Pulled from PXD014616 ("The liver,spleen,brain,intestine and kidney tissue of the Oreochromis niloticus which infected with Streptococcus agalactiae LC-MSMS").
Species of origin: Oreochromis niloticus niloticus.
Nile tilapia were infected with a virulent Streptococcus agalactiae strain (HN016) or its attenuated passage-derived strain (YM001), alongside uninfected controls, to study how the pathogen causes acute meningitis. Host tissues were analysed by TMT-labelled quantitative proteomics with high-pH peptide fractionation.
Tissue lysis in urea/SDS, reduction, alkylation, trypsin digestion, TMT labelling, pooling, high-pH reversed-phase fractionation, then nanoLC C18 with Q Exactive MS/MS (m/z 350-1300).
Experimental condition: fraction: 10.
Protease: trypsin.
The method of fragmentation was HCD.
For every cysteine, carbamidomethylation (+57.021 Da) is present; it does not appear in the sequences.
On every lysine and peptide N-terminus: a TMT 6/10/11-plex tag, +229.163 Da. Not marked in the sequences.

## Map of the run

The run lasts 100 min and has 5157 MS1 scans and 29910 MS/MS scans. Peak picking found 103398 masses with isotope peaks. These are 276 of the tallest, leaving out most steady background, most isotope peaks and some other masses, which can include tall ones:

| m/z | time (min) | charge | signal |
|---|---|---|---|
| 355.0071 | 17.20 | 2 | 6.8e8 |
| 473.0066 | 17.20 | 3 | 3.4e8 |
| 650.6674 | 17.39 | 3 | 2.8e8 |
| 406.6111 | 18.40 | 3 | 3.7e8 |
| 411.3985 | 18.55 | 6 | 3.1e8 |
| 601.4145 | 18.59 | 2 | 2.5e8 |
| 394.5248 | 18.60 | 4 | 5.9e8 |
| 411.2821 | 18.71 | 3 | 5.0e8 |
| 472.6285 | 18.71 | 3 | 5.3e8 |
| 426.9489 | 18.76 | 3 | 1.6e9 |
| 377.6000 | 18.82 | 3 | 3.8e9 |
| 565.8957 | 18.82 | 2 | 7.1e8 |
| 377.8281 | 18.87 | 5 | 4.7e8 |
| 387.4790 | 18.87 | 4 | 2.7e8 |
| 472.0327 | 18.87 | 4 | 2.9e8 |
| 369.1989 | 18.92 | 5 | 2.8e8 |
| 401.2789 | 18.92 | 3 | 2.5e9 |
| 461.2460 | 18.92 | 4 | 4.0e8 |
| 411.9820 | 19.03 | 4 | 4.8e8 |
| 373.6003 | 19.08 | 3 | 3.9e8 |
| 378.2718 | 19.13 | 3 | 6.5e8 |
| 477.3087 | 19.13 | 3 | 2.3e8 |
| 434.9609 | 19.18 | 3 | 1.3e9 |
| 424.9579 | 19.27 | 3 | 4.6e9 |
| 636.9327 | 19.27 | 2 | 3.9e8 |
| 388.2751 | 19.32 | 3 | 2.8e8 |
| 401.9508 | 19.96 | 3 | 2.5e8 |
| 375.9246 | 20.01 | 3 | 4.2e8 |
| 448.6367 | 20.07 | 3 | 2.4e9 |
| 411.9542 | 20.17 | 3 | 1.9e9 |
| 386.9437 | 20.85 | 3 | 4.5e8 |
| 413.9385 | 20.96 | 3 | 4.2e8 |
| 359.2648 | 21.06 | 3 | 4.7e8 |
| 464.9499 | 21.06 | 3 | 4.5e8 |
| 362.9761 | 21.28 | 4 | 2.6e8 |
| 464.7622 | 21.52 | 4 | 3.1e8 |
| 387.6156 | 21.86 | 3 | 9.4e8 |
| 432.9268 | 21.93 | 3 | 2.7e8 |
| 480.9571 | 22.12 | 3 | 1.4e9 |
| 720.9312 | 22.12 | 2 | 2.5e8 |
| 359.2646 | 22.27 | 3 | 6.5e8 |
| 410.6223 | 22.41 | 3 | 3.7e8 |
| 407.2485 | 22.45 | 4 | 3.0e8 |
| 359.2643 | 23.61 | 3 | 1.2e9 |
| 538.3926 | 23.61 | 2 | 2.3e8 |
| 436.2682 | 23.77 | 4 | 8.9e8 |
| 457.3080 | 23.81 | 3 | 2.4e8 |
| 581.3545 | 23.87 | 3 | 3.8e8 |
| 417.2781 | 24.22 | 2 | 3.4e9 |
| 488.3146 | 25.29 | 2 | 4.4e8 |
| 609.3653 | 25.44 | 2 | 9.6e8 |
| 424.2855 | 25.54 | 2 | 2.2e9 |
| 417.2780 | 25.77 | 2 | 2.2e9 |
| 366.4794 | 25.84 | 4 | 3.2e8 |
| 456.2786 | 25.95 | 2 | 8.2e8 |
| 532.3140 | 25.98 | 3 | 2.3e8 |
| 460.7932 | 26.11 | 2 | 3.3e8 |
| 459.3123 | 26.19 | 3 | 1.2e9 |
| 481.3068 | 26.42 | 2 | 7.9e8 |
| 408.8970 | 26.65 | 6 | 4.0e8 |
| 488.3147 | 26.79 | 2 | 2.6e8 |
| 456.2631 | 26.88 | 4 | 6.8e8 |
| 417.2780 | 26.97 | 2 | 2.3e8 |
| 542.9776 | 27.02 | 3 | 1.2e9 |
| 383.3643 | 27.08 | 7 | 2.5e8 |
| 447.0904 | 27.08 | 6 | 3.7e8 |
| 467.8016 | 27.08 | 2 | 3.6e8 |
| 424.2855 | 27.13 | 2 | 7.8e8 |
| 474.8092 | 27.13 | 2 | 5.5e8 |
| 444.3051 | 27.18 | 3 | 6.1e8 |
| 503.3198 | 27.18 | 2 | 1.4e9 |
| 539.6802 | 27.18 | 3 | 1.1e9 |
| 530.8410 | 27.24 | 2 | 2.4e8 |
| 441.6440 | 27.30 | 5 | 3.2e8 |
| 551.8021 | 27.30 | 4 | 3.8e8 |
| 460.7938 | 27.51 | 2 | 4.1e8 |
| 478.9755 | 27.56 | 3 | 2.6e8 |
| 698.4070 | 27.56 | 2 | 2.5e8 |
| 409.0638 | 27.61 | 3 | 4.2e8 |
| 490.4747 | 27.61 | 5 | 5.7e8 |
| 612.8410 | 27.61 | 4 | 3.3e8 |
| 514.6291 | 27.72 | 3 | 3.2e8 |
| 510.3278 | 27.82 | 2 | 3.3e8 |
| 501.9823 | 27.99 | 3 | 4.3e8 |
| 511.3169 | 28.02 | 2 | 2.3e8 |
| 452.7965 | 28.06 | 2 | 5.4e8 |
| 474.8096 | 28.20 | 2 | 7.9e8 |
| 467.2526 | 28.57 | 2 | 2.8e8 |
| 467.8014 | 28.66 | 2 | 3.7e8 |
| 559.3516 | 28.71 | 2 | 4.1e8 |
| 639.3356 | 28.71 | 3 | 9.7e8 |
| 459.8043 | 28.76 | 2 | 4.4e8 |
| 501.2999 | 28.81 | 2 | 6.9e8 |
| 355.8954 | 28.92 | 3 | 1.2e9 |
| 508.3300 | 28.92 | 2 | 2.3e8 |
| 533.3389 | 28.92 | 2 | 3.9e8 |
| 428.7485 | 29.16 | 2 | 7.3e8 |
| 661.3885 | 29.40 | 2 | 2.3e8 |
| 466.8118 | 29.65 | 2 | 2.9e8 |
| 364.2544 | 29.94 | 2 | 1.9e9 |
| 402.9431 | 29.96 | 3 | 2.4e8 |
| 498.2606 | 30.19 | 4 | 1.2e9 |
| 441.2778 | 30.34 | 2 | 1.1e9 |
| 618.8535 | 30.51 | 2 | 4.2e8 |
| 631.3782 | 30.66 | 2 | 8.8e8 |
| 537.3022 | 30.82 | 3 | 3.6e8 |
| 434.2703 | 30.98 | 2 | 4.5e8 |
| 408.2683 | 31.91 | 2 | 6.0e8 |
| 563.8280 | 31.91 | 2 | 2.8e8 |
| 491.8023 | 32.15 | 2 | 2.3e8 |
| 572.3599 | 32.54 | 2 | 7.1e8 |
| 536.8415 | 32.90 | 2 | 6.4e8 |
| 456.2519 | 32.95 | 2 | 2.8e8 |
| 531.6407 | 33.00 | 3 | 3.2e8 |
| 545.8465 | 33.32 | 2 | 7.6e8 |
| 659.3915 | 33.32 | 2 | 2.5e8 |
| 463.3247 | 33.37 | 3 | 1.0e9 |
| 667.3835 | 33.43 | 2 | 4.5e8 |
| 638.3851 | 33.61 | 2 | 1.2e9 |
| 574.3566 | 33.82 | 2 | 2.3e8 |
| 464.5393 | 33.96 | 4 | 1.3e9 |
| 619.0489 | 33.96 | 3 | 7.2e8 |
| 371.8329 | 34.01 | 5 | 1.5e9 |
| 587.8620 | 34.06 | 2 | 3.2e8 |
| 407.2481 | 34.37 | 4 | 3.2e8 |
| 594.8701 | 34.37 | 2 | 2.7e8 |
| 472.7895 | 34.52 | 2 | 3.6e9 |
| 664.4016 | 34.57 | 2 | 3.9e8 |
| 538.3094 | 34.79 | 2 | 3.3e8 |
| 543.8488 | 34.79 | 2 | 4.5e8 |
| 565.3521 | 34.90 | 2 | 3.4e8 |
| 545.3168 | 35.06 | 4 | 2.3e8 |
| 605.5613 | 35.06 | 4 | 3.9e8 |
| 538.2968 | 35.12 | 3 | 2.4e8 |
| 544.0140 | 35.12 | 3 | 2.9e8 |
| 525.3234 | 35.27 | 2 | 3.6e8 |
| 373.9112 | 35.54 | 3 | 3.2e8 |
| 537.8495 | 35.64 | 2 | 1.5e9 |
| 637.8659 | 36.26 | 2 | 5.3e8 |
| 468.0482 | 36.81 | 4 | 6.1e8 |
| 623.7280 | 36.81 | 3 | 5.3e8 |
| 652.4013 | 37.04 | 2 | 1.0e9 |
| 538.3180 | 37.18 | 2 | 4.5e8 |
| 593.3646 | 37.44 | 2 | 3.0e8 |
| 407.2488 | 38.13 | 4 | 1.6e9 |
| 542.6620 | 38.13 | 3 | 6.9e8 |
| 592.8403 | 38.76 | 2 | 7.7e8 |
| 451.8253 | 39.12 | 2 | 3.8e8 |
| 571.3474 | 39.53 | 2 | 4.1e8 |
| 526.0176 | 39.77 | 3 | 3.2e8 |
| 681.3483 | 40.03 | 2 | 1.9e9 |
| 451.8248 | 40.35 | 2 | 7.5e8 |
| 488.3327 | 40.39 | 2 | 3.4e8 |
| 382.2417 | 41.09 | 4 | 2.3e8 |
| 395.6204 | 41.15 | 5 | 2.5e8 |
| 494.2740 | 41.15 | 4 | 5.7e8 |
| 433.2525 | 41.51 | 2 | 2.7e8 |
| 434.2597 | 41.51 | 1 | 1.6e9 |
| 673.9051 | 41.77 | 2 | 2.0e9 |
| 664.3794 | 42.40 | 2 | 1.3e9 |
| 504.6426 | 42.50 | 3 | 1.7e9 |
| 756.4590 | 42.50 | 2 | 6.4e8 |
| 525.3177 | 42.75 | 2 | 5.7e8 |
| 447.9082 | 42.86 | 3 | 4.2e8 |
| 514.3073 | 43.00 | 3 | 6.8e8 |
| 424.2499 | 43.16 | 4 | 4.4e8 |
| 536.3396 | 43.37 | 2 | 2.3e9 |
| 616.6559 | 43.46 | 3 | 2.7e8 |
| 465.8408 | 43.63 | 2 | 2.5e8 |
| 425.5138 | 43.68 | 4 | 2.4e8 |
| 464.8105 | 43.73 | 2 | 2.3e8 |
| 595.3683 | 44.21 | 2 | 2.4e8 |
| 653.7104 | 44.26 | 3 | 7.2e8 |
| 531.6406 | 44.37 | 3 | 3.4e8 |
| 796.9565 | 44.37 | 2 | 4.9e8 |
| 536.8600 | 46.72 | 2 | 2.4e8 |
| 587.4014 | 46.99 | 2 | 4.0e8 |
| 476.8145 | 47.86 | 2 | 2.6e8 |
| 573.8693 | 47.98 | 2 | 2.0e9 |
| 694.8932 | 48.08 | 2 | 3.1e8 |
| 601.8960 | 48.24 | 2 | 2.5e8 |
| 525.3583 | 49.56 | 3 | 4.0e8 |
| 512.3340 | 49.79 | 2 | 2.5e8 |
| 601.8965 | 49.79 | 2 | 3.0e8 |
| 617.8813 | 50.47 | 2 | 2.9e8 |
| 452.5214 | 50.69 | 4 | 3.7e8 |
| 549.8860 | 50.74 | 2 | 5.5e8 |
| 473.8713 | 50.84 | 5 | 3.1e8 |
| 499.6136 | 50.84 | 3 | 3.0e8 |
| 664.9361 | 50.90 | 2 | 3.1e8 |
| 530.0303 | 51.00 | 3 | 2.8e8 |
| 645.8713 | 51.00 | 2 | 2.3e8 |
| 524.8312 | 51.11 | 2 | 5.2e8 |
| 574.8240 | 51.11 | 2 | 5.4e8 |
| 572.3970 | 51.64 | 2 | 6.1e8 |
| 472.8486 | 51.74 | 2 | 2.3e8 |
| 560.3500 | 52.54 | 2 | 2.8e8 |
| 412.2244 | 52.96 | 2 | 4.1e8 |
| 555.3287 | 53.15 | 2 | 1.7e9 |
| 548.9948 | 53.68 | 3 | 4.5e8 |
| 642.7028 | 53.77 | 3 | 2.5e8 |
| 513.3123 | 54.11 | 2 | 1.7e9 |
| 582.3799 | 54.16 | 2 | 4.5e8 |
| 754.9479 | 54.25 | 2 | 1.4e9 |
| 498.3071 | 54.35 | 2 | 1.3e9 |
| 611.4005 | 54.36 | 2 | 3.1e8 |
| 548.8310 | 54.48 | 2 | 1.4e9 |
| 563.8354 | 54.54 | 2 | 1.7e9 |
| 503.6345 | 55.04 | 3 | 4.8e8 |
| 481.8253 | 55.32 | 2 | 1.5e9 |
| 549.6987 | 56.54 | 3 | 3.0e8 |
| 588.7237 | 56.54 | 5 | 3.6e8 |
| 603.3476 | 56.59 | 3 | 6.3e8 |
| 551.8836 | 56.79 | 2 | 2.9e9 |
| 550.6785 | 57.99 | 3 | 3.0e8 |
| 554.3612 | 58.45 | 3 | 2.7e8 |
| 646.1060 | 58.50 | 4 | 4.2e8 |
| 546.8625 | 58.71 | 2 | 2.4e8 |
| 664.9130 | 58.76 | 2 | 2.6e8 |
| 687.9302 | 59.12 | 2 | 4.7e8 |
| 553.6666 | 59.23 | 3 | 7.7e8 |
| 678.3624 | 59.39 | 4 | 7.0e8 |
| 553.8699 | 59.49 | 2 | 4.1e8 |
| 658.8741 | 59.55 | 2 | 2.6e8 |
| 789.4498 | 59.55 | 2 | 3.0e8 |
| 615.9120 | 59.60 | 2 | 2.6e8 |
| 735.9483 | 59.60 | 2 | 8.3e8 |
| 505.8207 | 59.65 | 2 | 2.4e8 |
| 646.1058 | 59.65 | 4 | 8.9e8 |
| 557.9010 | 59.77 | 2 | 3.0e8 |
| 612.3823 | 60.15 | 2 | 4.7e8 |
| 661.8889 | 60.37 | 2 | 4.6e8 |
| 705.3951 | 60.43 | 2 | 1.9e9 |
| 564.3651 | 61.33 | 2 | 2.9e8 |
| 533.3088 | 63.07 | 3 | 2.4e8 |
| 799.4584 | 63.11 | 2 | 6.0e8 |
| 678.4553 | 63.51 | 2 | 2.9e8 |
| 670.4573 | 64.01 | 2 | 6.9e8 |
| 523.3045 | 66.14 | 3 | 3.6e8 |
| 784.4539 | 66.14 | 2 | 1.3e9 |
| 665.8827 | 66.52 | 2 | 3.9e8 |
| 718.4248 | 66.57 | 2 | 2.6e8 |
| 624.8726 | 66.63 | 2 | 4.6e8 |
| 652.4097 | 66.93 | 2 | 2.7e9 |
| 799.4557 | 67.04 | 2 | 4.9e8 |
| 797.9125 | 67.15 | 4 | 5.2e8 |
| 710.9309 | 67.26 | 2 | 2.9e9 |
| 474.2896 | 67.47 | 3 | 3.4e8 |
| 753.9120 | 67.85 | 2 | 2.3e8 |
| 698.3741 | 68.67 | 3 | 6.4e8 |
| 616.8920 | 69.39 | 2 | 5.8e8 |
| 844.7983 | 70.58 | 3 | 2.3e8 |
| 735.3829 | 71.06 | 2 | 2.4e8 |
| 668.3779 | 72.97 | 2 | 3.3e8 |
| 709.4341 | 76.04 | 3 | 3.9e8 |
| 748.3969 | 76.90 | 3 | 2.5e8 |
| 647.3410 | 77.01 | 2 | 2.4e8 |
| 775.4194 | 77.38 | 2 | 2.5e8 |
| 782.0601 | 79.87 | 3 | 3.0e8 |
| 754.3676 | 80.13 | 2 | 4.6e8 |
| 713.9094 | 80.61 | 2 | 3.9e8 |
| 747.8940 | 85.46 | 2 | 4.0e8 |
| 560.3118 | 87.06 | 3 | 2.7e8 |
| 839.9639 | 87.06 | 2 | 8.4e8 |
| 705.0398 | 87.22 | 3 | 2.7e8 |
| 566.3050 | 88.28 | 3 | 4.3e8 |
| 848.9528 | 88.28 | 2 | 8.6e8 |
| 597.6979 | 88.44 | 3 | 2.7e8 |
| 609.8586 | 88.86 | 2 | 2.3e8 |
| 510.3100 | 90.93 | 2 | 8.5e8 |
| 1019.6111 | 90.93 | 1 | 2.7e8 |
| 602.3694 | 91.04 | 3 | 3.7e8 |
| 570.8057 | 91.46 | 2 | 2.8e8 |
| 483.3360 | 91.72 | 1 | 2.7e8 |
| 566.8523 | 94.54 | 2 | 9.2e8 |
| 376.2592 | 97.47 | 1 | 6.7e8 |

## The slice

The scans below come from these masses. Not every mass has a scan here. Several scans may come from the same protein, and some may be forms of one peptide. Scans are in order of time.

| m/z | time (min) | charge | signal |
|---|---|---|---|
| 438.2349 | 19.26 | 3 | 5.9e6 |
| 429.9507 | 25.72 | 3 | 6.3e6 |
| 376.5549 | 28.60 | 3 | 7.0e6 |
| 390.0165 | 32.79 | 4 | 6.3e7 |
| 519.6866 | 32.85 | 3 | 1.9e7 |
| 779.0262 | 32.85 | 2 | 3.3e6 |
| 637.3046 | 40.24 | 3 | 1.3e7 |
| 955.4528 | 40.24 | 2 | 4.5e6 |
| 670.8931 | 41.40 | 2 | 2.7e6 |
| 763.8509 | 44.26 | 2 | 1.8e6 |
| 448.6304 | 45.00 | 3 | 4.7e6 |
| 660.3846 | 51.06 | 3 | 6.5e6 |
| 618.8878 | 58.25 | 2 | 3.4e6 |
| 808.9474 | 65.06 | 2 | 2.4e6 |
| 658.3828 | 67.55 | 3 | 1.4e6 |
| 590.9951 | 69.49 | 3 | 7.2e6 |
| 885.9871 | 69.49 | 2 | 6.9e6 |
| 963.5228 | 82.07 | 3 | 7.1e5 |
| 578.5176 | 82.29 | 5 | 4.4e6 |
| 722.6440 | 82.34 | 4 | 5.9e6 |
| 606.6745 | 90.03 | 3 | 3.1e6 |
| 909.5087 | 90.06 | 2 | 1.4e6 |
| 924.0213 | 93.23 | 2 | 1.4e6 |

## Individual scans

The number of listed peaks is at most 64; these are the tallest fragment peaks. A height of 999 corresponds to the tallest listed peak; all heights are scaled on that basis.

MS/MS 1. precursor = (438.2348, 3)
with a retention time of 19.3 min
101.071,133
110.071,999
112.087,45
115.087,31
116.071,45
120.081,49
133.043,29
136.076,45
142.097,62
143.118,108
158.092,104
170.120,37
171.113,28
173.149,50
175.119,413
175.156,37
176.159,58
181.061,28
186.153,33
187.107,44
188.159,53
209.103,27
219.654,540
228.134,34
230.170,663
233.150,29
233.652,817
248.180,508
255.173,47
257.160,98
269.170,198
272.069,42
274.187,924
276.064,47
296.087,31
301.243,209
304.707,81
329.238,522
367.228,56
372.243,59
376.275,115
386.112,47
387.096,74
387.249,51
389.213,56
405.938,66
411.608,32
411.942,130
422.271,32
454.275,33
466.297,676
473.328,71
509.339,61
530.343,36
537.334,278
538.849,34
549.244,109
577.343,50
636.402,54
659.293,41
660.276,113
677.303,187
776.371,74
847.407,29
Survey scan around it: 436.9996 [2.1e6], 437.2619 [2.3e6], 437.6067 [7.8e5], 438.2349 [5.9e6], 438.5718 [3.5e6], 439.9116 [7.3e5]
Candidate sequences:
#1 VHAVQCDVR | 90%
Explained peaks: {"175.119": "y1+", "274.187": "y2+", "389.213": "y3+", "549.244": "y4+", "677.303": "y5+", "776.371": "y6+", "847.407": "y7+", "329.238": "b1+", "466.297": "b2+", "233.652": "b2++", "537.334": "b3+", "269.170": "b3++", "636.402": "b4+", "158.092": "y1-NH3+", "257.160": "y2-NH3+", "659.293": "y5-H2O+", "660.276": "y5-NH3+", "301.243": "a1+", "509.339": "a3+", "143.118": "internal AV-CO", "171.113": "internal AV", "209.103": "internal HA", "228.134": "internal VQ", "276.064": "internal CD", "101.071": "immonium Q", "110.071": "immonium H", "112.087": "immonium R-NH3", "133.043": "immonium C(cam)", "230.170": "tag ion"}

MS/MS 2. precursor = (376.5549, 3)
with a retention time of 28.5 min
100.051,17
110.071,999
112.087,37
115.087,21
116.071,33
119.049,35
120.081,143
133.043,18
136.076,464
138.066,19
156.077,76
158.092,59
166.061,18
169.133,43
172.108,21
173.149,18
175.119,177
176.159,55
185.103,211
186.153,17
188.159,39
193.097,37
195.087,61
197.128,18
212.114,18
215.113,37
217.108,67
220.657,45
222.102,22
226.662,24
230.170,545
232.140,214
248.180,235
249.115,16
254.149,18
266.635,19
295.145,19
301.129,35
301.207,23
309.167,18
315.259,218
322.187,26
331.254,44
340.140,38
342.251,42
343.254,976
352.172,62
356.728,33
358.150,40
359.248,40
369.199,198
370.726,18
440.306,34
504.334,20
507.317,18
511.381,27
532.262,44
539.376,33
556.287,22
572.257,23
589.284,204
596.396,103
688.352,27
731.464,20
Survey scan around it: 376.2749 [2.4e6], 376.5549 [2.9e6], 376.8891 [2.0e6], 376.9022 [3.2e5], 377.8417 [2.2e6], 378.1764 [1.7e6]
Candidate sequences:
#1 LPVGYHGR | 99%
Explained peaks: {"175.119": "y1+", "232.140": "y2+", "369.199": "y3+", "185.103": "y3++", "532.262": "y4+", "266.635": "y4++", "589.284": "y5+", "295.145": "y5++", "688.352": "y6+", "343.254": "b1+", "440.306": "b2+", "539.376": "b3+", "596.396": "b4+", "158.092": "y1-NH3+", "215.113": "y2-NH3+", "352.172": "y3-NH3+", "572.257": "y5-NH3+", "315.259": "a1+", "511.381": "a3+", "169.133": "internal PV-CO", "195.087": "internal HG", "197.128": "internal PV", "254.149": "internal PVG", "301.129": "internal YH", "358.150": "internal GYH", "110.071": "immonium H", "112.087": "immonium R-NH3", "136.076": "immonium Y", "230.170": "tag ion"}

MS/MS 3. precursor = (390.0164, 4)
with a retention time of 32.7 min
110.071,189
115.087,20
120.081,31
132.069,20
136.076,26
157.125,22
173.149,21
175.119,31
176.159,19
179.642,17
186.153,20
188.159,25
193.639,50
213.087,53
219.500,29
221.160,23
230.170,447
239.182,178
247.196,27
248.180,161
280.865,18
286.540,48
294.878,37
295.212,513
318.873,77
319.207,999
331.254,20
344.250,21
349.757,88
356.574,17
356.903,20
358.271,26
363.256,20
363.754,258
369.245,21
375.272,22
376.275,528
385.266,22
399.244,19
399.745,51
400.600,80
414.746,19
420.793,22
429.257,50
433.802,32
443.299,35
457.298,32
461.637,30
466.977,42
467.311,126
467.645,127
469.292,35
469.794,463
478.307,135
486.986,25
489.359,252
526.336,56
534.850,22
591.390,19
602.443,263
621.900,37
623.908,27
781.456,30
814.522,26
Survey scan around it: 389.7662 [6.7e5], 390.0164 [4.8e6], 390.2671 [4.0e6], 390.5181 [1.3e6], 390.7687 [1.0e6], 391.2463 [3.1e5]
Candidate sequences:
#1 RKPDILK | 99%
Explained peaks: {"376.275": "y1+", "489.359": "y2+", "602.443": "y3+", "814.522": "y5+", "193.639": "b1++", "420.793": "b3++", "280.865": "b3+++", "478.307": "b4++", "319.207": "b4+++", "534.850": "b5++", "356.903": "b5+++", "591.390": "b6++", "363.754": "b2-NH3++", "469.794": "b4-NH3++", "526.336": "b5-NH3++", "213.087": "internal PD", "230.170": "tag ion"}

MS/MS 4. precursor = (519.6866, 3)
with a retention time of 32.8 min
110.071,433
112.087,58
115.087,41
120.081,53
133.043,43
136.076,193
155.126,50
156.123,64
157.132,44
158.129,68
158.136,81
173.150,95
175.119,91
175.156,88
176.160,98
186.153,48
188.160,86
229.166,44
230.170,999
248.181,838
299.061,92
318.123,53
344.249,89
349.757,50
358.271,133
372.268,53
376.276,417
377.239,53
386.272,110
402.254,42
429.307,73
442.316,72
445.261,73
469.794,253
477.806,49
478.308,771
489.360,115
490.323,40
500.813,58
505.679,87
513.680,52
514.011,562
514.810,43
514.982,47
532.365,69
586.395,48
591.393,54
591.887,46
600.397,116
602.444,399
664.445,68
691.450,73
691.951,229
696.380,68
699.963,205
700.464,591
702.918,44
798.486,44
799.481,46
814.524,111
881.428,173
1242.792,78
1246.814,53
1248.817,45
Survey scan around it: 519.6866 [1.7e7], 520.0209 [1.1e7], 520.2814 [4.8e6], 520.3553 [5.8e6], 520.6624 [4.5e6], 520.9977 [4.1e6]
Same neutral mass as scan 3, in a different charge state and at about the same time. Recurring here: scan 3's b4++, b6++, y1+, y2+, y3+ and y5+.
Candidate sequences:
#1 RKPDILK | 98%
Explained peaks: {"376.276": "y1+", "489.360": "y2+", "602.444": "y3+", "814.524": "y5+", "586.395": "y6++", "386.272": "b1+", "372.268": "b2++", "478.308": "b4++", "591.393": "b6++", "469.794": "b4-NH3++", "513.680": "parent-H2O+++", "514.011": "parent-NH3+++", "112.087": "immonium R-NH3", "230.170": "tag ion"}

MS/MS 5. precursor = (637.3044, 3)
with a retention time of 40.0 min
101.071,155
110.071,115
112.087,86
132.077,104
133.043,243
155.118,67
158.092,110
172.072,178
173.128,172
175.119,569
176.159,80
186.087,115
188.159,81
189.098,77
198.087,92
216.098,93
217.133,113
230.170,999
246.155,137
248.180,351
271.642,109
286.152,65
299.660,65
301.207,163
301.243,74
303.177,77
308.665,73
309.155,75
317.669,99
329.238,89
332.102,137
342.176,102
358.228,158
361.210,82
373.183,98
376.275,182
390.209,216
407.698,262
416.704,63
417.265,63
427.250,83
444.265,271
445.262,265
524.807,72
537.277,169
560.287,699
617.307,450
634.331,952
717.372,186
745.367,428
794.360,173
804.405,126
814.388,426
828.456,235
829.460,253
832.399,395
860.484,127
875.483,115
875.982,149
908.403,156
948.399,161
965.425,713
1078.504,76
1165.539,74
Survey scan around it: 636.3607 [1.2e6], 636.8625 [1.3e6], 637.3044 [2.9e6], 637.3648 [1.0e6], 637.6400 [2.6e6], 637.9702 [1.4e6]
Candidate sequences:
#1 AGSDGQSIGNCPFSQR | 99%
Explained peaks: {"175.119": "y1+", "303.177": "y2+", "390.209": "y3+", "537.277": "y4+", "634.331": "y5+", "317.669": "y5++", "794.360": "y6+", "908.403": "y7+", "965.425": "y8+", "1078.504": "y9+", "1165.539": "y10+", "301.207": "b1+", "358.228": "b2+", "445.262": "b3+", "560.287": "b4+", "617.307": "b5+", "745.367": "b6+", "832.399": "b7+", "158.092": "y1-NH3+", "286.152": "y2-NH3+", "373.183": "y3-NH3+", "308.665": "y5-H2O++", "309.155": "y5-NH3++", "948.399": "y8-NH3+", "427.250": "b3-H2O+", "814.388": "b7-H2O+", "417.265": "a3+", "717.372": "a6+", "804.405": "a7+", "172.072": "internal GN", "186.087": "internal GQ", "198.087": "internal QS-H2O", "216.098": "internal QS", "332.102": "internal GNC", "101.071": "immonium Q", "112.087": "immonium R-NH3", "133.043": "immonium C(cam)", "230.170": "tag ion"}

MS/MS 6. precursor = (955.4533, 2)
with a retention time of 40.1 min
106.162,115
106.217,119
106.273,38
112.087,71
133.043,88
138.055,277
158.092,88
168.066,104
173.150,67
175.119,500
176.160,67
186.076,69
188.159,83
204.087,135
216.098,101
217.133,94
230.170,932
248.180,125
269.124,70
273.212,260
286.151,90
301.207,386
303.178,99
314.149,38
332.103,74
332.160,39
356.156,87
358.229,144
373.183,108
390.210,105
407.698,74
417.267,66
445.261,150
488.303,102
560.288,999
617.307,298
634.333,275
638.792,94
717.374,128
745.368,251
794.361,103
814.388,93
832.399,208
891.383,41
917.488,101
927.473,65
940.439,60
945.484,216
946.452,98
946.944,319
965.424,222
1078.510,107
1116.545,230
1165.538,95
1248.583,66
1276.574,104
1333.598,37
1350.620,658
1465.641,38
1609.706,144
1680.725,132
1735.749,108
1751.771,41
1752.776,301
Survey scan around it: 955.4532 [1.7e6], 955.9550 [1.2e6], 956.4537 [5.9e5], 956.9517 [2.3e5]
The same neutral mass as scan 5, in a different charge state and at about the same time. The peaks in common include that scan's y1+, y2+, y3+, y5+, y6+, y8+, y9+ and y10+.
Candidate sequences:
#1 AGSDGQSIGNCPFSQR | 99%
Explained peaks: {"175.119": "y1+", "303.178": "y2+", "390.210": "y3+", "634.333": "y5+", "794.361": "y6+", "965.424": "y8+", "1078.510": "y9+", "1165.538": "y10+", "1350.620": "y12+", "1465.641": "y13+", "1609.706": "y15+", "301.207": "b1+", "358.229": "b2+", "445.261": "b3+", "560.288": "b4+", "617.307": "b5+", "745.368": "b6+", "832.399": "b7+", "945.484": "b8+", "1116.545": "b10+", "1276.574": "b11+", "158.092": "y1-NH3+", "286.151": "y2-NH3+", "373.183": "y3-NH3+", "891.383": "y7-NH3+", "638.792": "y11-NH3++", "1333.598": "y12-NH3+", "814.388": "b7-H2O+", "927.473": "b8-H2O+", "273.212": "a1+", "417.267": "a3+", "717.374": "a6+", "917.488": "a8+", "1248.583": "a11+", "946.452": "parent-H2O++", "946.944": "parent-NH3++", "216.098": "internal QS", "314.149": "internal PFS-H2O", "332.103": "internal GNC", "332.160": "internal PFS", "112.087": "immonium R-NH3", "133.043": "immonium C(cam)", "230.170": "tag ion"}

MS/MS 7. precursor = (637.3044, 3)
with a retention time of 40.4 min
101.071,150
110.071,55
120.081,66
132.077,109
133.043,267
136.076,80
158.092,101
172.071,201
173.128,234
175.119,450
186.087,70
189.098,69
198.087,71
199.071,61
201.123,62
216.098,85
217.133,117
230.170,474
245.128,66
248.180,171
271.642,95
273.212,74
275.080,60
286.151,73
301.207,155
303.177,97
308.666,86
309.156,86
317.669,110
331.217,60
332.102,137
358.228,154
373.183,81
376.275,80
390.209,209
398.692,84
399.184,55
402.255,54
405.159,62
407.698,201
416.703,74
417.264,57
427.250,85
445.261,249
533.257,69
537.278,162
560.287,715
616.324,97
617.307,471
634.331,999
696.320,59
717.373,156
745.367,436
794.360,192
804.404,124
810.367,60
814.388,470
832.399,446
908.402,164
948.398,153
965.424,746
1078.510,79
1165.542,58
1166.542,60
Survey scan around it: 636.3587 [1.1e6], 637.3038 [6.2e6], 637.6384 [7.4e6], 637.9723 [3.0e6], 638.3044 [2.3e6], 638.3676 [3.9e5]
The same precursor as scan 5 and at about the same time. Recurring here: that scan's y4+, y5+, y5++, y6+, y7+, y8+, y9+ and y10+.
Candidate sequences:
#1 AGSDGQSIGNCPFSQR | 99%
Explained peaks: {"175.119": "y1+", "303.177": "y2+", "390.209": "y3+", "537.278": "y4+", "634.331": "y5+", "317.669": "y5++", "794.360": "y6+", "908.402": "y7+", "965.424": "y8+", "1078.510": "y9+", "1165.542": "y10+", "301.207": "b1+", "358.228": "b2+", "445.261": "b3+", "560.287": "b4+", "617.307": "b5+", "745.367": "b6+", "832.399": "b7+", "158.092": "y1-NH3+", "286.151": "y2-NH3+", "373.183": "y3-NH3+", "616.324": "y5-H2O+", "308.666": "y5-H2O++", "309.156": "y5-NH3++", "948.398": "y8-NH3+", "427.250": "b3-H2O+", "814.388": "b7-H2O+", "273.212": "a1+", "417.264": "a3+", "717.373": "a6+", "804.404": "a7+", "172.071": "internal GN", "173.128": "internal SI-CO", "186.087": "internal GQ", "198.087": "internal QS-H2O", "201.123": "internal SI", "216.098": "internal QS", "217.133": "internal PF-CO", "245.128": "internal PF", "275.080": "internal NC", "332.102": "internal GNC", "405.159": "internal CPF", "101.071": "immonium Q", "120.081": "immonium F", "133.043": "immonium C(cam)", "230.170": "tag ion", "1166.542": "y10+ iso1"}

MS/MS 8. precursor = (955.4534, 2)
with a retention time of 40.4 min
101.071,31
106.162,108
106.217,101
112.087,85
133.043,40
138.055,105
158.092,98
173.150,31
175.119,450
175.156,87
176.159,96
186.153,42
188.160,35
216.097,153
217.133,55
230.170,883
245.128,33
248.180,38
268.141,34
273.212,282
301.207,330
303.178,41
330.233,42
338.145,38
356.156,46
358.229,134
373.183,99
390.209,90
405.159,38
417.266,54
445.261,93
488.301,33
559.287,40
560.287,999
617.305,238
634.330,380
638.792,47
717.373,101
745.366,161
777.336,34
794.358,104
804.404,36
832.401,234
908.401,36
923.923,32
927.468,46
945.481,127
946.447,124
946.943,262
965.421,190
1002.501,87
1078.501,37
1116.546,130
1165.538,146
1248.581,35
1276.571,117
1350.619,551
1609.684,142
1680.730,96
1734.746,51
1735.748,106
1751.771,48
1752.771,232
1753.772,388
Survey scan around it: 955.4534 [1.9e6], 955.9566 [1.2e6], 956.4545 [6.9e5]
The same precursor as scan 6 and at about the same time. Recurring here: scan 6's y3+, y5+, y6+, y8+, y9+, y10+, y12+ and y15+.
Candidate sequences:
#1 AGSDGQSIGNCPFSQR | 99%
Explained peaks: {"175.119": "y1+", "303.178": "y2+", "390.209": "y3+", "634.330": "y5+", "794.358": "y6+", "908.401": "y7+", "965.421": "y8+", "1078.501": "y9+", "1165.538": "y10+", "1350.619": "y12+", "1609.684": "y15+", "301.207": "b1+", "358.229": "b2+", "445.261": "b3+", "560.287": "b4+", "617.305": "b5+", "745.366": "b6+", "832.401": "b7+", "945.481": "b8+", "1002.501": "b9+", "1116.546": "b10+", "1276.571": "b11+", "158.092": "y1-NH3+", "373.183": "y3-NH3+", "777.336": "y6-NH3+", "638.792": "y11-NH3++", "927.468": "b8-H2O+", "273.212": "a1+", "330.233": "a2+", "417.266": "a3+", "717.373": "a6+", "804.404": "a7+", "1248.581": "a11+", "946.447": "parent-H2O++", "946.943": "parent-NH3++", "216.097": "internal QS", "217.133": "internal PF-CO", "245.128": "internal PF", "405.159": "internal CPF", "101.071": "immonium Q", "112.087": "immonium R-NH3", "133.043": "immonium C(cam)", "230.170": "tag ion"}

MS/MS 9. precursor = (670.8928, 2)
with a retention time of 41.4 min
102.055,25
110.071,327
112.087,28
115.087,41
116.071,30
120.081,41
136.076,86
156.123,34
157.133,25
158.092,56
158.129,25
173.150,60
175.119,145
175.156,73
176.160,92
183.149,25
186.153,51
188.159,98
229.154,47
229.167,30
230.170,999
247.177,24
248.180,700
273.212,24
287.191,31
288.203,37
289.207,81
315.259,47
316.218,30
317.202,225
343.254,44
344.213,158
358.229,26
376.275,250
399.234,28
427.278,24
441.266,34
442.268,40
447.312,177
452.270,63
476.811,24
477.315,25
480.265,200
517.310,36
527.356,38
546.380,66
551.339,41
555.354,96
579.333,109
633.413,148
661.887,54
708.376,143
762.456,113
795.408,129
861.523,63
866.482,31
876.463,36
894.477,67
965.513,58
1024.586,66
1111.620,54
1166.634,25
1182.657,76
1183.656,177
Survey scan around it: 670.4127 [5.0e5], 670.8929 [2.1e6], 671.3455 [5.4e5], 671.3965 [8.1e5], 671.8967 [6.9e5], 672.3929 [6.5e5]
Candidate sequences:
#1 SYVESVAK | 99%
Explained peaks: {"376.275": "y1+", "447.312": "y2+", "546.380": "y3+", "633.413": "y4+", "762.456": "y5+", "861.523": "y6+", "1024.586": "y7+", "317.202": "b1+", "480.265": "b2+", "579.333": "b3+", "708.376": "b4+", "795.408": "b5+", "894.477": "b6+", "965.513": "b7+", "876.463": "b6-H2O+", "289.207": "a1+", "452.270": "a2+", "551.339": "a3+", "866.482": "a6+", "661.887": "parent-H2O++", "102.055": "immonium E", "136.076": "immonium Y", "230.170": "tag ion"}

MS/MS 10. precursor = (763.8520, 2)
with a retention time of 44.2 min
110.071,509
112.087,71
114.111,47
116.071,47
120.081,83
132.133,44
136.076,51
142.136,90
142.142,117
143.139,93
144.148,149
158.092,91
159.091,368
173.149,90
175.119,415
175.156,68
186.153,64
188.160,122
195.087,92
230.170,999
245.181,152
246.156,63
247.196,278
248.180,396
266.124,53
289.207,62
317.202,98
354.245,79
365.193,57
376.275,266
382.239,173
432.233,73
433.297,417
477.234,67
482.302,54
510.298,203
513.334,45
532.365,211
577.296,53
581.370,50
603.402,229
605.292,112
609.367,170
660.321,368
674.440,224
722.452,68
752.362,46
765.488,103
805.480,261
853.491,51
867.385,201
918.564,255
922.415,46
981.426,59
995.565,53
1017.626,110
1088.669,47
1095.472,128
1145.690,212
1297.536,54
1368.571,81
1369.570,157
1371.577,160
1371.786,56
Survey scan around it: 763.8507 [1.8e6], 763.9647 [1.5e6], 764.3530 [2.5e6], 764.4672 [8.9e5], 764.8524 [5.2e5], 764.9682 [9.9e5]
Candidate sequences:
#1 SCQFDNNWAR | 99%
Explained peaks: {"175.119": "y1+", "246.156": "y2+", "432.233": "y3+", "660.321": "y5+", "922.415": "y7+", "317.202": "b1+", "477.234": "b2+", "605.292": "b3+", "752.362": "b4+", "867.385": "b5+", "981.426": "b6+", "1095.472": "b7+", "158.092": "y1-NH3+", "289.207": "a1+", "577.296": "a3+", "112.087": "immonium R-NH3", "120.081": "immonium F", "159.091": "immonium W", "230.170": "tag ion"}

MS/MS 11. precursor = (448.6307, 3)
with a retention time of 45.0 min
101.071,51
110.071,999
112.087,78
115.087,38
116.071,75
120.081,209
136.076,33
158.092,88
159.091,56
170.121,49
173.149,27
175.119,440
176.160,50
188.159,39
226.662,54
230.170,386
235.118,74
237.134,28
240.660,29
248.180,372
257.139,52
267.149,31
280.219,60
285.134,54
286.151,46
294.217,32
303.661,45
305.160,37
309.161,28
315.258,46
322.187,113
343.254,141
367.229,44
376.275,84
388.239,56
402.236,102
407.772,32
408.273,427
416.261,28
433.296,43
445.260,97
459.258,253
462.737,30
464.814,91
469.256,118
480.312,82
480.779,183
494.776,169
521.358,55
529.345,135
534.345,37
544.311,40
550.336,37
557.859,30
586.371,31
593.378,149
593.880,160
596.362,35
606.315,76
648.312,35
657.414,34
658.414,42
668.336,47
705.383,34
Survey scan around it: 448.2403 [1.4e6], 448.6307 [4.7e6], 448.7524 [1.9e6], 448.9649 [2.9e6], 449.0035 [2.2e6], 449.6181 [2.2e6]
Candidate sequences:
#1 KLDILQR | 85%
#2 KLDLLQR | 15%
Explained peaks (top candidate): {"175.119": "y1+", "416.261": "y3+", "529.345": "y4+", "294.217": "b1++", "408.273": "b3++", "464.814": "b4++", "521.358": "b5++", "158.092": "y1-NH3+", "286.151": "y2-NH3+", "101.071": "immonium Q", "112.087": "immonium R-NH3", "230.170": "tag ion"}

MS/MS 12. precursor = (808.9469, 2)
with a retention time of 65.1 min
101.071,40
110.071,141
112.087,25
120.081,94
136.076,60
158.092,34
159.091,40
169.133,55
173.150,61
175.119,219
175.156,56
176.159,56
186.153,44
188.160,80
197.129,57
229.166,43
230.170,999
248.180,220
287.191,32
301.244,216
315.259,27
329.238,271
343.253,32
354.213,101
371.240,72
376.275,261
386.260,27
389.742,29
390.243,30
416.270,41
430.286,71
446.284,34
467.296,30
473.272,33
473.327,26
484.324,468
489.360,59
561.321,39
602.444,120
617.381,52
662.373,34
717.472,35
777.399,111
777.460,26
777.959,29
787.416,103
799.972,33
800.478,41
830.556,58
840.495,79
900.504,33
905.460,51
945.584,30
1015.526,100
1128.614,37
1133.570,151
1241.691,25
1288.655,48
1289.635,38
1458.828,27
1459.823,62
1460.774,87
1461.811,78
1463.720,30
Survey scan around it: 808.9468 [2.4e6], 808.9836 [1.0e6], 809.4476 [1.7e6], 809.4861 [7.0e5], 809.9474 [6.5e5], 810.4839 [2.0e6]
Candidate sequences:
#1 VTMTDQLDLPVR | 99%
Explained peaks: {"175.119": "y1+", "371.240": "y3+", "484.324": "y4+", "840.495": "y7+", "1288.655": "y11+", "329.238": "b1+", "430.286": "b2+", "561.321": "b3+", "662.373": "b4+", "777.399": "b5+", "905.460": "b6+", "1133.570": "b8+", "158.092": "y1-NH3+", "354.213": "y3-NH3+", "467.296": "y4-NH3+", "301.244": "a1+", "101.071": "immonium Q", "112.087": "immonium R-NH3", "230.170": "tag ion"}
Probably mixed in: VSQQDLDLLK (2+, m/z 808.98): y1+ 376.275, b2+ 416.270, y2+ 489.360, y3+ 602.444, y4+ 717.472, b5+ 787.416, y5+ 830.556, b6+ 900.504, y6+ 945.584, b7+ 1015.526, b8+ 1128.614, b9+ 1241.691

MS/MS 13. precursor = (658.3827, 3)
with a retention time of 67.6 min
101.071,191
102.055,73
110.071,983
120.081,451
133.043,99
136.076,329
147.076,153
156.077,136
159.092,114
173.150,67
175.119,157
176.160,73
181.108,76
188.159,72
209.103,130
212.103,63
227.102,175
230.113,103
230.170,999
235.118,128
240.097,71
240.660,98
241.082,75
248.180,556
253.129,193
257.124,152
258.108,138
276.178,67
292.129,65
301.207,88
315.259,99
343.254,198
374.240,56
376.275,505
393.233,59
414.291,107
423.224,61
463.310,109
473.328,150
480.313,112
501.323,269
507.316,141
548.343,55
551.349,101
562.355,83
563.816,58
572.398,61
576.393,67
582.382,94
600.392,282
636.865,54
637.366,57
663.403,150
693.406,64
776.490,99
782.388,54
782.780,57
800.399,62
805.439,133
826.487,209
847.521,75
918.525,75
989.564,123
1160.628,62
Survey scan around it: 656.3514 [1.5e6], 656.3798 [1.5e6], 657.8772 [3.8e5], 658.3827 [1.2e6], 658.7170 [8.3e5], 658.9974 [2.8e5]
Candidate sequences:
#1 YINQGIAHALTWK | 99%
Explained peaks: {"376.275": "y1+", "562.355": "y2+", "663.403": "y3+", "776.490": "y4+", "847.521": "y5+", "393.233": "b1+", "805.439": "b5+", "918.525": "b6+", "989.564": "b7+", "563.816": "b8++", "101.071": "immonium Q", "110.071": "immonium H", "136.076": "immonium Y", "159.092": "immonium W", "230.170": "tag ion"}

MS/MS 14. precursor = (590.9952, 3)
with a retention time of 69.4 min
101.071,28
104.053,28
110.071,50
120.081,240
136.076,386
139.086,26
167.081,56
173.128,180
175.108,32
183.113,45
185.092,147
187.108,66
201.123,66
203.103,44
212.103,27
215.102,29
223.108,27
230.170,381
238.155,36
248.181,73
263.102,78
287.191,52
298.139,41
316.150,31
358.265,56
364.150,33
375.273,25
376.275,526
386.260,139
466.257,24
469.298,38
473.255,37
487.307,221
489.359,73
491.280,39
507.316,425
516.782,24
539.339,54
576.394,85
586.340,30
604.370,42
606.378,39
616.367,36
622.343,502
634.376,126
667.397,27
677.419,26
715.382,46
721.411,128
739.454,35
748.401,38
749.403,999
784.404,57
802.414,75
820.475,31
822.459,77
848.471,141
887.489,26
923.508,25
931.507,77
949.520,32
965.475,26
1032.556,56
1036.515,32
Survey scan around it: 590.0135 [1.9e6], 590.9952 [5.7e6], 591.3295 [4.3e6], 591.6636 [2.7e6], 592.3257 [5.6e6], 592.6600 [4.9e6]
Candidate sequences:
#1 GVTFDVTTVDMK | 99%
Explained peaks: {"376.275": "y1+", "507.316": "y2+", "622.343": "y3+", "721.411": "y4+", "822.459": "y5+", "923.508": "y6+", "287.191": "b1+", "386.260": "b2+", "487.307": "b3+", "634.376": "b4+", "749.403": "b5+", "848.471": "b6+", "949.520": "b7+", "469.298": "b3-H2O+", "616.367": "b4-H2O+", "931.507": "b7-H2O+", "1032.556": "b8-H2O+", "358.265": "a2+", "606.378": "a4+", "820.475": "a6+", "173.128": "internal VT-CO", "175.108": "internal TT-CO", "183.113": "internal VT-H2O", "185.092": "internal TT-H2O", "187.108": "internal DV-CO", "201.123": "internal VT", "203.103": "internal TT", "215.102": "internal DV", "263.102": "internal FD", "298.139": "internal DVT-H2O", "316.150": "internal DVT", "364.150": "internal TFD", "104.053": "immonium M", "120.081": "immonium F", "230.170": "tag ion"}

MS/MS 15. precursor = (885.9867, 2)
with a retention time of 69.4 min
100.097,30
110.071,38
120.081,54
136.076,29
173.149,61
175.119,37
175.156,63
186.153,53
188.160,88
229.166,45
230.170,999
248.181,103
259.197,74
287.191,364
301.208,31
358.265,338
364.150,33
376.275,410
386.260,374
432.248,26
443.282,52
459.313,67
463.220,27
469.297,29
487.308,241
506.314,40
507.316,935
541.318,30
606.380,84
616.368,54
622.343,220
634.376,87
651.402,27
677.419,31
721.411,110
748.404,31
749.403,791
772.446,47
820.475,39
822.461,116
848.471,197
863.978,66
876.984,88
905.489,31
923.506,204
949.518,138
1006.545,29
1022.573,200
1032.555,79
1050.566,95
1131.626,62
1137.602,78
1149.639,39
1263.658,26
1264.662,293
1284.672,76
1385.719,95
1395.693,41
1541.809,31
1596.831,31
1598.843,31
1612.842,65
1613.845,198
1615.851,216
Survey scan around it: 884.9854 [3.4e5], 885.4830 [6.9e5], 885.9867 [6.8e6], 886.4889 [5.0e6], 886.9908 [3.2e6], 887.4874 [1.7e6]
The same neutral mass as scan 14, in a different charge state and at about the same time. Shared peaks include scan 14's b6+, b7+, y1+, y2+, y3+, y4+, y5+ and y6+.
Candidate sequences:
#1 GVTFDVTTVDMK | 99%
Explained peaks: {"376.275": "y1+", "507.316": "y2+", "622.343": "y3+", "721.411": "y4+", "822.461": "y5+", "923.506": "y6+", "1022.573": "y7+", "1137.602": "y8+", "1284.672": "y9+", "1385.719": "y10+", "287.191": "b1+", "386.260": "b2+", "487.308": "b3+", "634.376": "b4+", "749.403": "b5+", "848.471": "b6+", "949.518": "b7+", "1050.566": "b8+", "1149.639": "b9+", "1264.662": "b10+", "1395.693": "b11+", "905.489": "y6-H2O+", "469.297": "b3-H2O+", "616.368": "b4-H2O+", "1032.555": "b8-H2O+", "1131.626": "b9-H2O+", "259.197": "a1+", "358.265": "a2+", "459.313": "a3+", "606.380": "a4+", "820.475": "a6+", "876.984": "parent-H2O++", "364.150": "internal TFD", "463.220": "internal VTFD", "120.081": "immonium F", "230.170": "tag ion"}

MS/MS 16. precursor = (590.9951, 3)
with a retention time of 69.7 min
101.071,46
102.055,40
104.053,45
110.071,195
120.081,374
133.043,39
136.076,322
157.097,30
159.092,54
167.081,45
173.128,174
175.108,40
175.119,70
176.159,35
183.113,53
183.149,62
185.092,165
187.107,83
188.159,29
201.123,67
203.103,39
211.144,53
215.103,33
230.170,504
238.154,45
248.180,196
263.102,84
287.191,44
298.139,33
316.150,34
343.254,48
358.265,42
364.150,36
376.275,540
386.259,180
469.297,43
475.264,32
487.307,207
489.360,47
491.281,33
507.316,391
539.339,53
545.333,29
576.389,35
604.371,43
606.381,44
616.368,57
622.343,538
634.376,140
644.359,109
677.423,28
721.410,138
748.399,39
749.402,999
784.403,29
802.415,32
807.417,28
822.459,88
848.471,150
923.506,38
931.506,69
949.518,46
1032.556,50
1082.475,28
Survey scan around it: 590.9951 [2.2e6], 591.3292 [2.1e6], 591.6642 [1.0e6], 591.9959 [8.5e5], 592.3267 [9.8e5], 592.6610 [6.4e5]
Same precursor as scan 14 and at about the same time. Shared peaks include scan 14's b6+, b7+, y1+, y2+, y3+, y4+, y5+ and y6+.
Candidate sequences:
#1 GVTFDVTTVDMK | 99%
Explained peaks: {"376.275": "y1+", "507.316": "y2+", "622.343": "y3+", "721.410": "y4+", "822.459": "y5+", "923.506": "y6+", "287.191": "b1+", "386.259": "b2+", "487.307": "b3+", "634.376": "b4+", "749.402": "b5+", "848.471": "b6+", "949.518": "b7+", "469.297": "b3-H2O+", "616.368": "b4-H2O+", "931.506": "b7-H2O+", "1032.556": "b8-H2O+", "358.265": "a2+", "606.381": "a4+", "173.128": "internal VT-CO", "175.108": "internal TT-CO", "183.113": "internal VT-H2O", "185.092": "internal TT-H2O", "187.107": "internal DV-CO", "201.123": "internal VT", "203.103": "internal TT", "215.103": "internal DV", "263.102": "internal FD", "298.139": "internal DVT-H2O", "316.150": "internal DVT", "364.150": "internal TFD", "104.053": "immonium M", "120.081": "immonium F", "230.170": "tag ion"}

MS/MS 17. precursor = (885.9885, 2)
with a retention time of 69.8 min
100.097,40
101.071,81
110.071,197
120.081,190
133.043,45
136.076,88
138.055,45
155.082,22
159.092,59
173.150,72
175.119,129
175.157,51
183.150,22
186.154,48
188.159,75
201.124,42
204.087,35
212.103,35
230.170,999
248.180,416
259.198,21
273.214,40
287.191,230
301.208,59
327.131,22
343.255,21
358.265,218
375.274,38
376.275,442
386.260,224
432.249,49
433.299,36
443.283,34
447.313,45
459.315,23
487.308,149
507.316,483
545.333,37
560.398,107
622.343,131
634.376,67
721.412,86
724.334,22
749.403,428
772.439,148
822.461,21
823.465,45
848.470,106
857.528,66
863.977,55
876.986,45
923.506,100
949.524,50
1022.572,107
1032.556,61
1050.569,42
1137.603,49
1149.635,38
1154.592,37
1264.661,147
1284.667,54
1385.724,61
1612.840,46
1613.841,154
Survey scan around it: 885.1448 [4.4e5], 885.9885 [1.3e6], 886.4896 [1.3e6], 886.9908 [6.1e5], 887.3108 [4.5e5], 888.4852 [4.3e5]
The same neutral mass as scan 16, in a different charge state and at about the same time. Shared peaks include scan 16's b6+, b7+, y1+, y2+, y3+, y4+, y5+ and y6+.
Candidate sequences:
#1 GVTFDVTTVDMK | 99%
Explained peaks: {"376.275": "y1+", "507.316": "y2+", "622.343": "y3+", "721.412": "y4+", "822.461": "y5+", "923.506": "y6+", "1022.572": "y7+", "1137.603": "y8+", "1284.667": "y9+", "1385.724": "y10+", "287.191": "b1+", "386.260": "b2+", "487.308": "b3+", "634.376": "b4+", "749.403": "b5+", "848.470": "b6+", "949.524": "b7+", "1050.569": "b8+", "1149.635": "b9+", "1264.661": "b10+", "1032.556": "b8-H2O+", "259.198": "a1+", "358.265": "a2+", "459.315": "a3+", "876.986": "parent-H2O++", "201.124": "internal VT", "120.081": "immonium F", "230.170": "tag ion"}

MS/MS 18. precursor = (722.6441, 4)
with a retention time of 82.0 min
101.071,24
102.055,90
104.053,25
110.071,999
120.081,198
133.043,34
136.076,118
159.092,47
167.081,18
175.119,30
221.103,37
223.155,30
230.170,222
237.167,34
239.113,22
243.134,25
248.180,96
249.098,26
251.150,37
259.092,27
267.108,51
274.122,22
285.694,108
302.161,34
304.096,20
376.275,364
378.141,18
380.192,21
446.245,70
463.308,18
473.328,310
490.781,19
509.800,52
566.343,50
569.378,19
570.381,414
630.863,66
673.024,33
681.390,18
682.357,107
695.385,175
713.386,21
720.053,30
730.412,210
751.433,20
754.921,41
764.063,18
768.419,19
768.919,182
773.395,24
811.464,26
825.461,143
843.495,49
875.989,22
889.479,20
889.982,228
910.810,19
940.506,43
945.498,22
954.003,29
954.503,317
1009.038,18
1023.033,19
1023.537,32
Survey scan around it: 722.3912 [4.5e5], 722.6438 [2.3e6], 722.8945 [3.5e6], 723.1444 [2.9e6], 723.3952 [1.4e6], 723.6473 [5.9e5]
Candidate sequences:
#1 TDTNKIEEFLEEHLCPPK | 99%
Explained peaks: {"376.275": "y1+", "473.328": "y2+", "237.167": "y2++", "570.381": "y3+", "285.694": "y3++", "730.412": "y4+", "843.495": "y5+", "490.781": "y6++", "446.245": "b2+", "509.800": "b5++", "566.343": "b6++", "630.863": "b7++", "695.385": "b8++", "768.919": "b9++", "825.461": "b10++", "889.982": "b11++", "954.503": "b12++", "1023.033": "b13++", "682.357": "b13+++", "720.053": "b14+++", "773.395": "b15+++", "713.386": "y4-NH3+", "945.498": "b12-H2O++", "223.155": "internal HL-CO", "239.113": "internal EH-CO", "243.134": "internal IE", "249.098": "internal EH-H2O", "251.150": "internal HL", "259.092": "internal EE", "267.108": "internal EH", "274.122": "internal LC", "380.192": "internal EHL", "102.055": "immonium E", "110.071": "immonium H", "120.081": "immonium F", "133.043": "immonium C(cam)", "230.170": "tag ion", "1023.537": "b13++ iso1"}

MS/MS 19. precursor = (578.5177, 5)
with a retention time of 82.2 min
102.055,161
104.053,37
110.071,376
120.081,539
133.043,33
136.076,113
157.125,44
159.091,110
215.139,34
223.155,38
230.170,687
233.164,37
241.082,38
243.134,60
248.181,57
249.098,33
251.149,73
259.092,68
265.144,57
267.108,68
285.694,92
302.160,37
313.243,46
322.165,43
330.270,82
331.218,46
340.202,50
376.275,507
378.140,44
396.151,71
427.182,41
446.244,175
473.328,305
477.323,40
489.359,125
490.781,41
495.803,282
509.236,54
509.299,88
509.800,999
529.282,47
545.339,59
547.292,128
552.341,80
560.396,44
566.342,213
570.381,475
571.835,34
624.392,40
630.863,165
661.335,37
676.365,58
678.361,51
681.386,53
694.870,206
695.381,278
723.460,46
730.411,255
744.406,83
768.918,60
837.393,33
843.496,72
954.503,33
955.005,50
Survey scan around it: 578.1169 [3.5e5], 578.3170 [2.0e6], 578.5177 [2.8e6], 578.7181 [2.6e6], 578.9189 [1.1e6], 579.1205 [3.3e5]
Candidate sequences:
#1 TDTNKIEEFLEEHLCPPK picked at isotope +1 | 99%
Explained peaks: {"376.275": "y1+", "473.328": "y2+", "570.381": "y3+", "285.694": "y3++", "730.411": "y4+", "843.496": "y5+", "490.781": "y6++", "676.365": "y9++", "331.218": "b1+", "446.244": "b2+", "547.292": "b3+", "661.335": "b4+", "509.800": "b5++", "566.342": "b6++", "630.863": "b7++", "695.381": "b8++", "768.918": "b9++", "954.503": "b12++", "529.282": "b3-H2O+", "215.139": "internal IE-CO", "223.155": "internal HL-CO", "241.082": "internal EE-H2O", "243.134": "internal IE", "249.098": "internal EH-H2O", "251.149": "internal HL", "259.092": "internal EE", "267.108": "internal EH", "378.140": "internal EEH-H2O", "396.151": "internal EEH", "509.236": "internal LEEH", "102.055": "immonium E", "110.071": "immonium H", "120.081": "immonium F", "133.043": "immonium C(cam)", "230.170": "tag ion", "955.005": "b12++ iso1"}

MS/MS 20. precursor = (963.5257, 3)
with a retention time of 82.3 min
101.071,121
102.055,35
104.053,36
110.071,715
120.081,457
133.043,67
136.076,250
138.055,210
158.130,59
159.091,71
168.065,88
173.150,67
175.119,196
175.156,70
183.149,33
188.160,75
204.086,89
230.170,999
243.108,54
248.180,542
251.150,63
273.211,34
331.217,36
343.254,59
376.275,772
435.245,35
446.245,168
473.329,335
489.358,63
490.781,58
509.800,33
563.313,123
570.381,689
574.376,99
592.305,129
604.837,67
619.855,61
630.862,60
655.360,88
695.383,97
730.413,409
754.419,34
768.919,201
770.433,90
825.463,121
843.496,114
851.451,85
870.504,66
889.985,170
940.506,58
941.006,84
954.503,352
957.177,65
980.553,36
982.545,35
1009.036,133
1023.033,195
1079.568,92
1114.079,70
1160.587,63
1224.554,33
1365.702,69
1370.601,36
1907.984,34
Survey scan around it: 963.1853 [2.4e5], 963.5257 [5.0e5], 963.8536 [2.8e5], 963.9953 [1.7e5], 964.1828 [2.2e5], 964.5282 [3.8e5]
Candidate sequences:
#1 TDTNKIEEFLEEHLCPPK picked at isotope +1 | 99%
Explained peaks: {"376.275": "y1+", "473.329": "y2+", "570.381": "y3+", "730.413": "y4+", "843.496": "y5+", "980.553": "y6+", "490.781": "y6++", "331.217": "b1+", "446.245": "b2+", "509.800": "b5++", "630.862": "b7++", "695.383": "b8++", "768.919": "b9++", "825.463": "b10++", "889.985": "b11++", "1907.984": "b12+", "954.503": "b12++", "1023.033": "b13++", "1079.568": "b14++", "957.177": "parent-H2O+++", "251.150": "internal HL", "102.055": "immonium E", "110.071": "immonium H", "120.081": "immonium F", "133.043": "immonium C(cam)", "230.170": "tag ion"}

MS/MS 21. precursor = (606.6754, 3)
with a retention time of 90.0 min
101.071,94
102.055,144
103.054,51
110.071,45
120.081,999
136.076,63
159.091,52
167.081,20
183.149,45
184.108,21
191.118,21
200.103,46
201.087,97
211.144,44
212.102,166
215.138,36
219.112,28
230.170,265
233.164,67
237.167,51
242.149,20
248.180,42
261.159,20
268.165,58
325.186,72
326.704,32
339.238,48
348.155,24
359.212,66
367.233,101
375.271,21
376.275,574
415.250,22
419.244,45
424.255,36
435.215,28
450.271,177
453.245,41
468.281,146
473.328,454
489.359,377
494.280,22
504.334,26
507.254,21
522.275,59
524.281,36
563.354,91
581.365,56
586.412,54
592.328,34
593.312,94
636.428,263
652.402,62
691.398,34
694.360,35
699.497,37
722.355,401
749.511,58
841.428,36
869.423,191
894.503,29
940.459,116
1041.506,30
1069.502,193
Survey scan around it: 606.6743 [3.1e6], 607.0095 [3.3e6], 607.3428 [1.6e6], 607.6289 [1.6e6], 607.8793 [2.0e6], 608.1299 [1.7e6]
Candidate sequences:
#1 EYAEFAELFLK | 99%
Explained peaks: {"376.275": "y1+", "489.359": "y2+", "636.428": "y3+", "749.511": "y4+", "359.212": "b1+", "522.275": "b2+", "593.312": "b3+", "722.355": "b4+", "869.423": "b5+", "940.459": "b6+", "1069.502": "b7+", "494.280": "a2+", "694.360": "a4+", "841.428": "a5+", "1041.506": "a7+", "191.118": "internal FA-CO", "201.087": "internal AE", "219.112": "internal FA", "233.164": "internal LF-CO", "261.159": "internal LF", "348.155": "internal AEF", "102.055": "immonium E", "120.081": "immonium F", "136.076": "immonium Y", "230.170": "tag ion"}

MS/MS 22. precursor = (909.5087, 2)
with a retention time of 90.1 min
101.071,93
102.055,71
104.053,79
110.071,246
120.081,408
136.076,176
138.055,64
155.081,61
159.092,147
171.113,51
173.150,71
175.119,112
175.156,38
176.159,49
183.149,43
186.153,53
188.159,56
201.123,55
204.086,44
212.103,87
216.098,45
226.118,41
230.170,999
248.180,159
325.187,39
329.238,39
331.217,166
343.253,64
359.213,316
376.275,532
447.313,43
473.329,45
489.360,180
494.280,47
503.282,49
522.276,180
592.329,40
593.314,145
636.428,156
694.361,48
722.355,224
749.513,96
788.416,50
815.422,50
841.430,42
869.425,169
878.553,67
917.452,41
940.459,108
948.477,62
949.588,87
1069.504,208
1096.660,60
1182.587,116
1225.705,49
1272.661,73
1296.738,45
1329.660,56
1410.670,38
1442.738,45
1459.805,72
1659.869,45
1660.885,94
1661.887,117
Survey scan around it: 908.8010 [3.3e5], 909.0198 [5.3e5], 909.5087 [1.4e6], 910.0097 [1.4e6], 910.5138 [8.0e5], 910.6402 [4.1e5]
The same neutral mass as scan 21, in a different charge state and at about the same time. Shared peaks include scan 21's b4+, b5+, b6+, b7+, y1+, y2+, y3+ and y4+.
Candidate sequences:
#1 EYAEFAELFLK | 99%
Explained peaks: {"376.275": "y1+", "489.360": "y2+", "636.428": "y3+", "749.513": "y4+", "878.553": "y5+", "949.588": "y6+", "1096.660": "y7+", "1225.705": "y8+", "1296.738": "y9+", "1459.805": "y10+", "359.213": "b1+", "522.276": "b2+", "593.314": "b3+", "722.355": "b4+", "869.425": "b5+", "940.459": "b6+", "1069.504": "b7+", "1182.587": "b8+", "1329.660": "b9+", "1442.738": "b10+", "331.217": "a1+", "494.280": "a2+", "694.361": "a4+", "841.430": "a5+", "102.055": "immonium E", "120.081": "immonium F", "136.076": "immonium Y", "230.170": "tag ion"}

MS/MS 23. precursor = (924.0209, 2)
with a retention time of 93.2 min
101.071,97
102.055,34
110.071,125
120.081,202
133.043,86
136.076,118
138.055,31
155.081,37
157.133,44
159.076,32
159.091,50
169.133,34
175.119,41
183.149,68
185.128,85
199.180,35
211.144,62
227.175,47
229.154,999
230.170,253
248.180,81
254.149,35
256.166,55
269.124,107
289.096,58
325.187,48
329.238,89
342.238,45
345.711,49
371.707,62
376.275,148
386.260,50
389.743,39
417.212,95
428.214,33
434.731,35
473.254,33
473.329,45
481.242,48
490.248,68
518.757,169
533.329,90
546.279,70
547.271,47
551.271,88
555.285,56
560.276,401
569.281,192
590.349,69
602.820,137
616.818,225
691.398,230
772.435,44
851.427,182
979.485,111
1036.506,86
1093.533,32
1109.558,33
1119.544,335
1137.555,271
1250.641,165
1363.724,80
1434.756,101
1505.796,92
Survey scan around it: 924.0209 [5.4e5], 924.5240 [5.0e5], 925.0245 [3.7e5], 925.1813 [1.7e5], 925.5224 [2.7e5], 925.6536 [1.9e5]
Candidate sequences:
#1 VGFGTCQGTILAALPL | 99%
Explained peaks: {"229.154": "y2+", "342.238": "y3+", "329.238": "b1+", "386.260": "b2+", "533.329": "b3+", "590.349": "b4+", "691.398": "b5+", "851.427": "b6+", "979.485": "b7+", "1036.506": "b8+", "1137.555": "b9+", "1250.641": "b10+", "1363.724": "b11+", "1434.756": "b12+", "1505.796": "b13+", "211.144": "y2-H2O+", "1119.544": "b9-H2O+", "1109.558": "a9+", "157.133": "internal LA-CO", "159.076": "internal GT", "185.128": "internal LA", "199.180": "internal IL-CO", "227.175": "internal IL", "256.166": "internal LAA", "289.096": "internal CQ", "101.071": "immonium Q", "120.081": "immonium F", "133.043": "immonium C(cam)", "230.170": "tag ion"}

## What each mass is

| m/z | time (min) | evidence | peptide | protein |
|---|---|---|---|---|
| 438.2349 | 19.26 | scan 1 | VHAVQCDVR | DECR1 |
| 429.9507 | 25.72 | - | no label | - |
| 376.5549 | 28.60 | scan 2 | LPVGYHGR | FAH |
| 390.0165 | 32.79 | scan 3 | RKPDILK | CLIC1 |
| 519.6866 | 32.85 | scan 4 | RKPDILK | CLIC1 |
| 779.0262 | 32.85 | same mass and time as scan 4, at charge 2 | RKPDILK | CLIC1 |
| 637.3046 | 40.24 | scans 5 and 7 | AGSDGQSIGNCPFSQR | CLIC1 |
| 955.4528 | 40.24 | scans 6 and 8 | AGSDGQSIGNCPFSQR | CLIC1 |
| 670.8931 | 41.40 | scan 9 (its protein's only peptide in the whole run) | SYVESVAK | TNS1 (rests on one peptide) |
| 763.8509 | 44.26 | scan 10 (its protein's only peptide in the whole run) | SCQFDNNWAR | Apple domain-containing protein (I3JAR3) (rests on one peptide) |
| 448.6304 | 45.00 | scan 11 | KLDILQR | DECR1 |
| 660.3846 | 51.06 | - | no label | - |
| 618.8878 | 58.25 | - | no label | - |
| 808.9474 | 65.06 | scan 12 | VTMTDQLDLPVR | IPO7 |
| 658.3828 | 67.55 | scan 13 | YINQGIAHALTWK | IPO7 |
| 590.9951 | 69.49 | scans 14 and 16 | GVTFDVTTVDMK | CLIC1 |
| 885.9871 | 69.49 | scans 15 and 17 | GVTFDVTTVDMK | CLIC1 |
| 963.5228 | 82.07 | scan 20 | TDTNKIEEFLEEHLCPPK picked at isotope +1 | CLIC1 |
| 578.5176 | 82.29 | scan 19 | TDTNKIEEFLEEHLCPPK picked at isotope +1 | CLIC1 |
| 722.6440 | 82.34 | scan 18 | TDTNKIEEFLEEHLCPPK | CLIC1 |
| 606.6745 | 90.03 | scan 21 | EYAEFAELFLK | IPO7 |
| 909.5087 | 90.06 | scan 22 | EYAEFAELFLK | IPO7 |
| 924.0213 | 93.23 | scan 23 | VGFGTCQGTILAALPL | FAH |

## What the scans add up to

- Scans 1 and 11: 2 peptides of 2,4-dienoyl-CoA reductase [(3E)-enoyl-CoA-producing], mitochondrial (DECR1, I3IYT4). These scans cover residues 90-96 and 109-117 of its 333 residues.
- Scans 2 and 23: 2 peptides of Fumarylacetoacetase (FAH, A0A669C3I3). These scans cover residues 128-135 and 376-391 of its 391 residues.
- Scans 3, 4, 5, 6, 7, 8, 14, 15, 16, 17, 18, 19 and 20: 4 peptides of Chloride intracellular channel protein (CLIC1, I3KUE9). These scans cover residues 15-30, 39-57 and 76-93 of its 254 residues.
- Scans 12, 13, 21 and 22: 3 peptides of Importin 7 (IPO7, A0A669DMS1). These scans cover residues 42-53, 284-294 and 328-340 of its 1067 residues.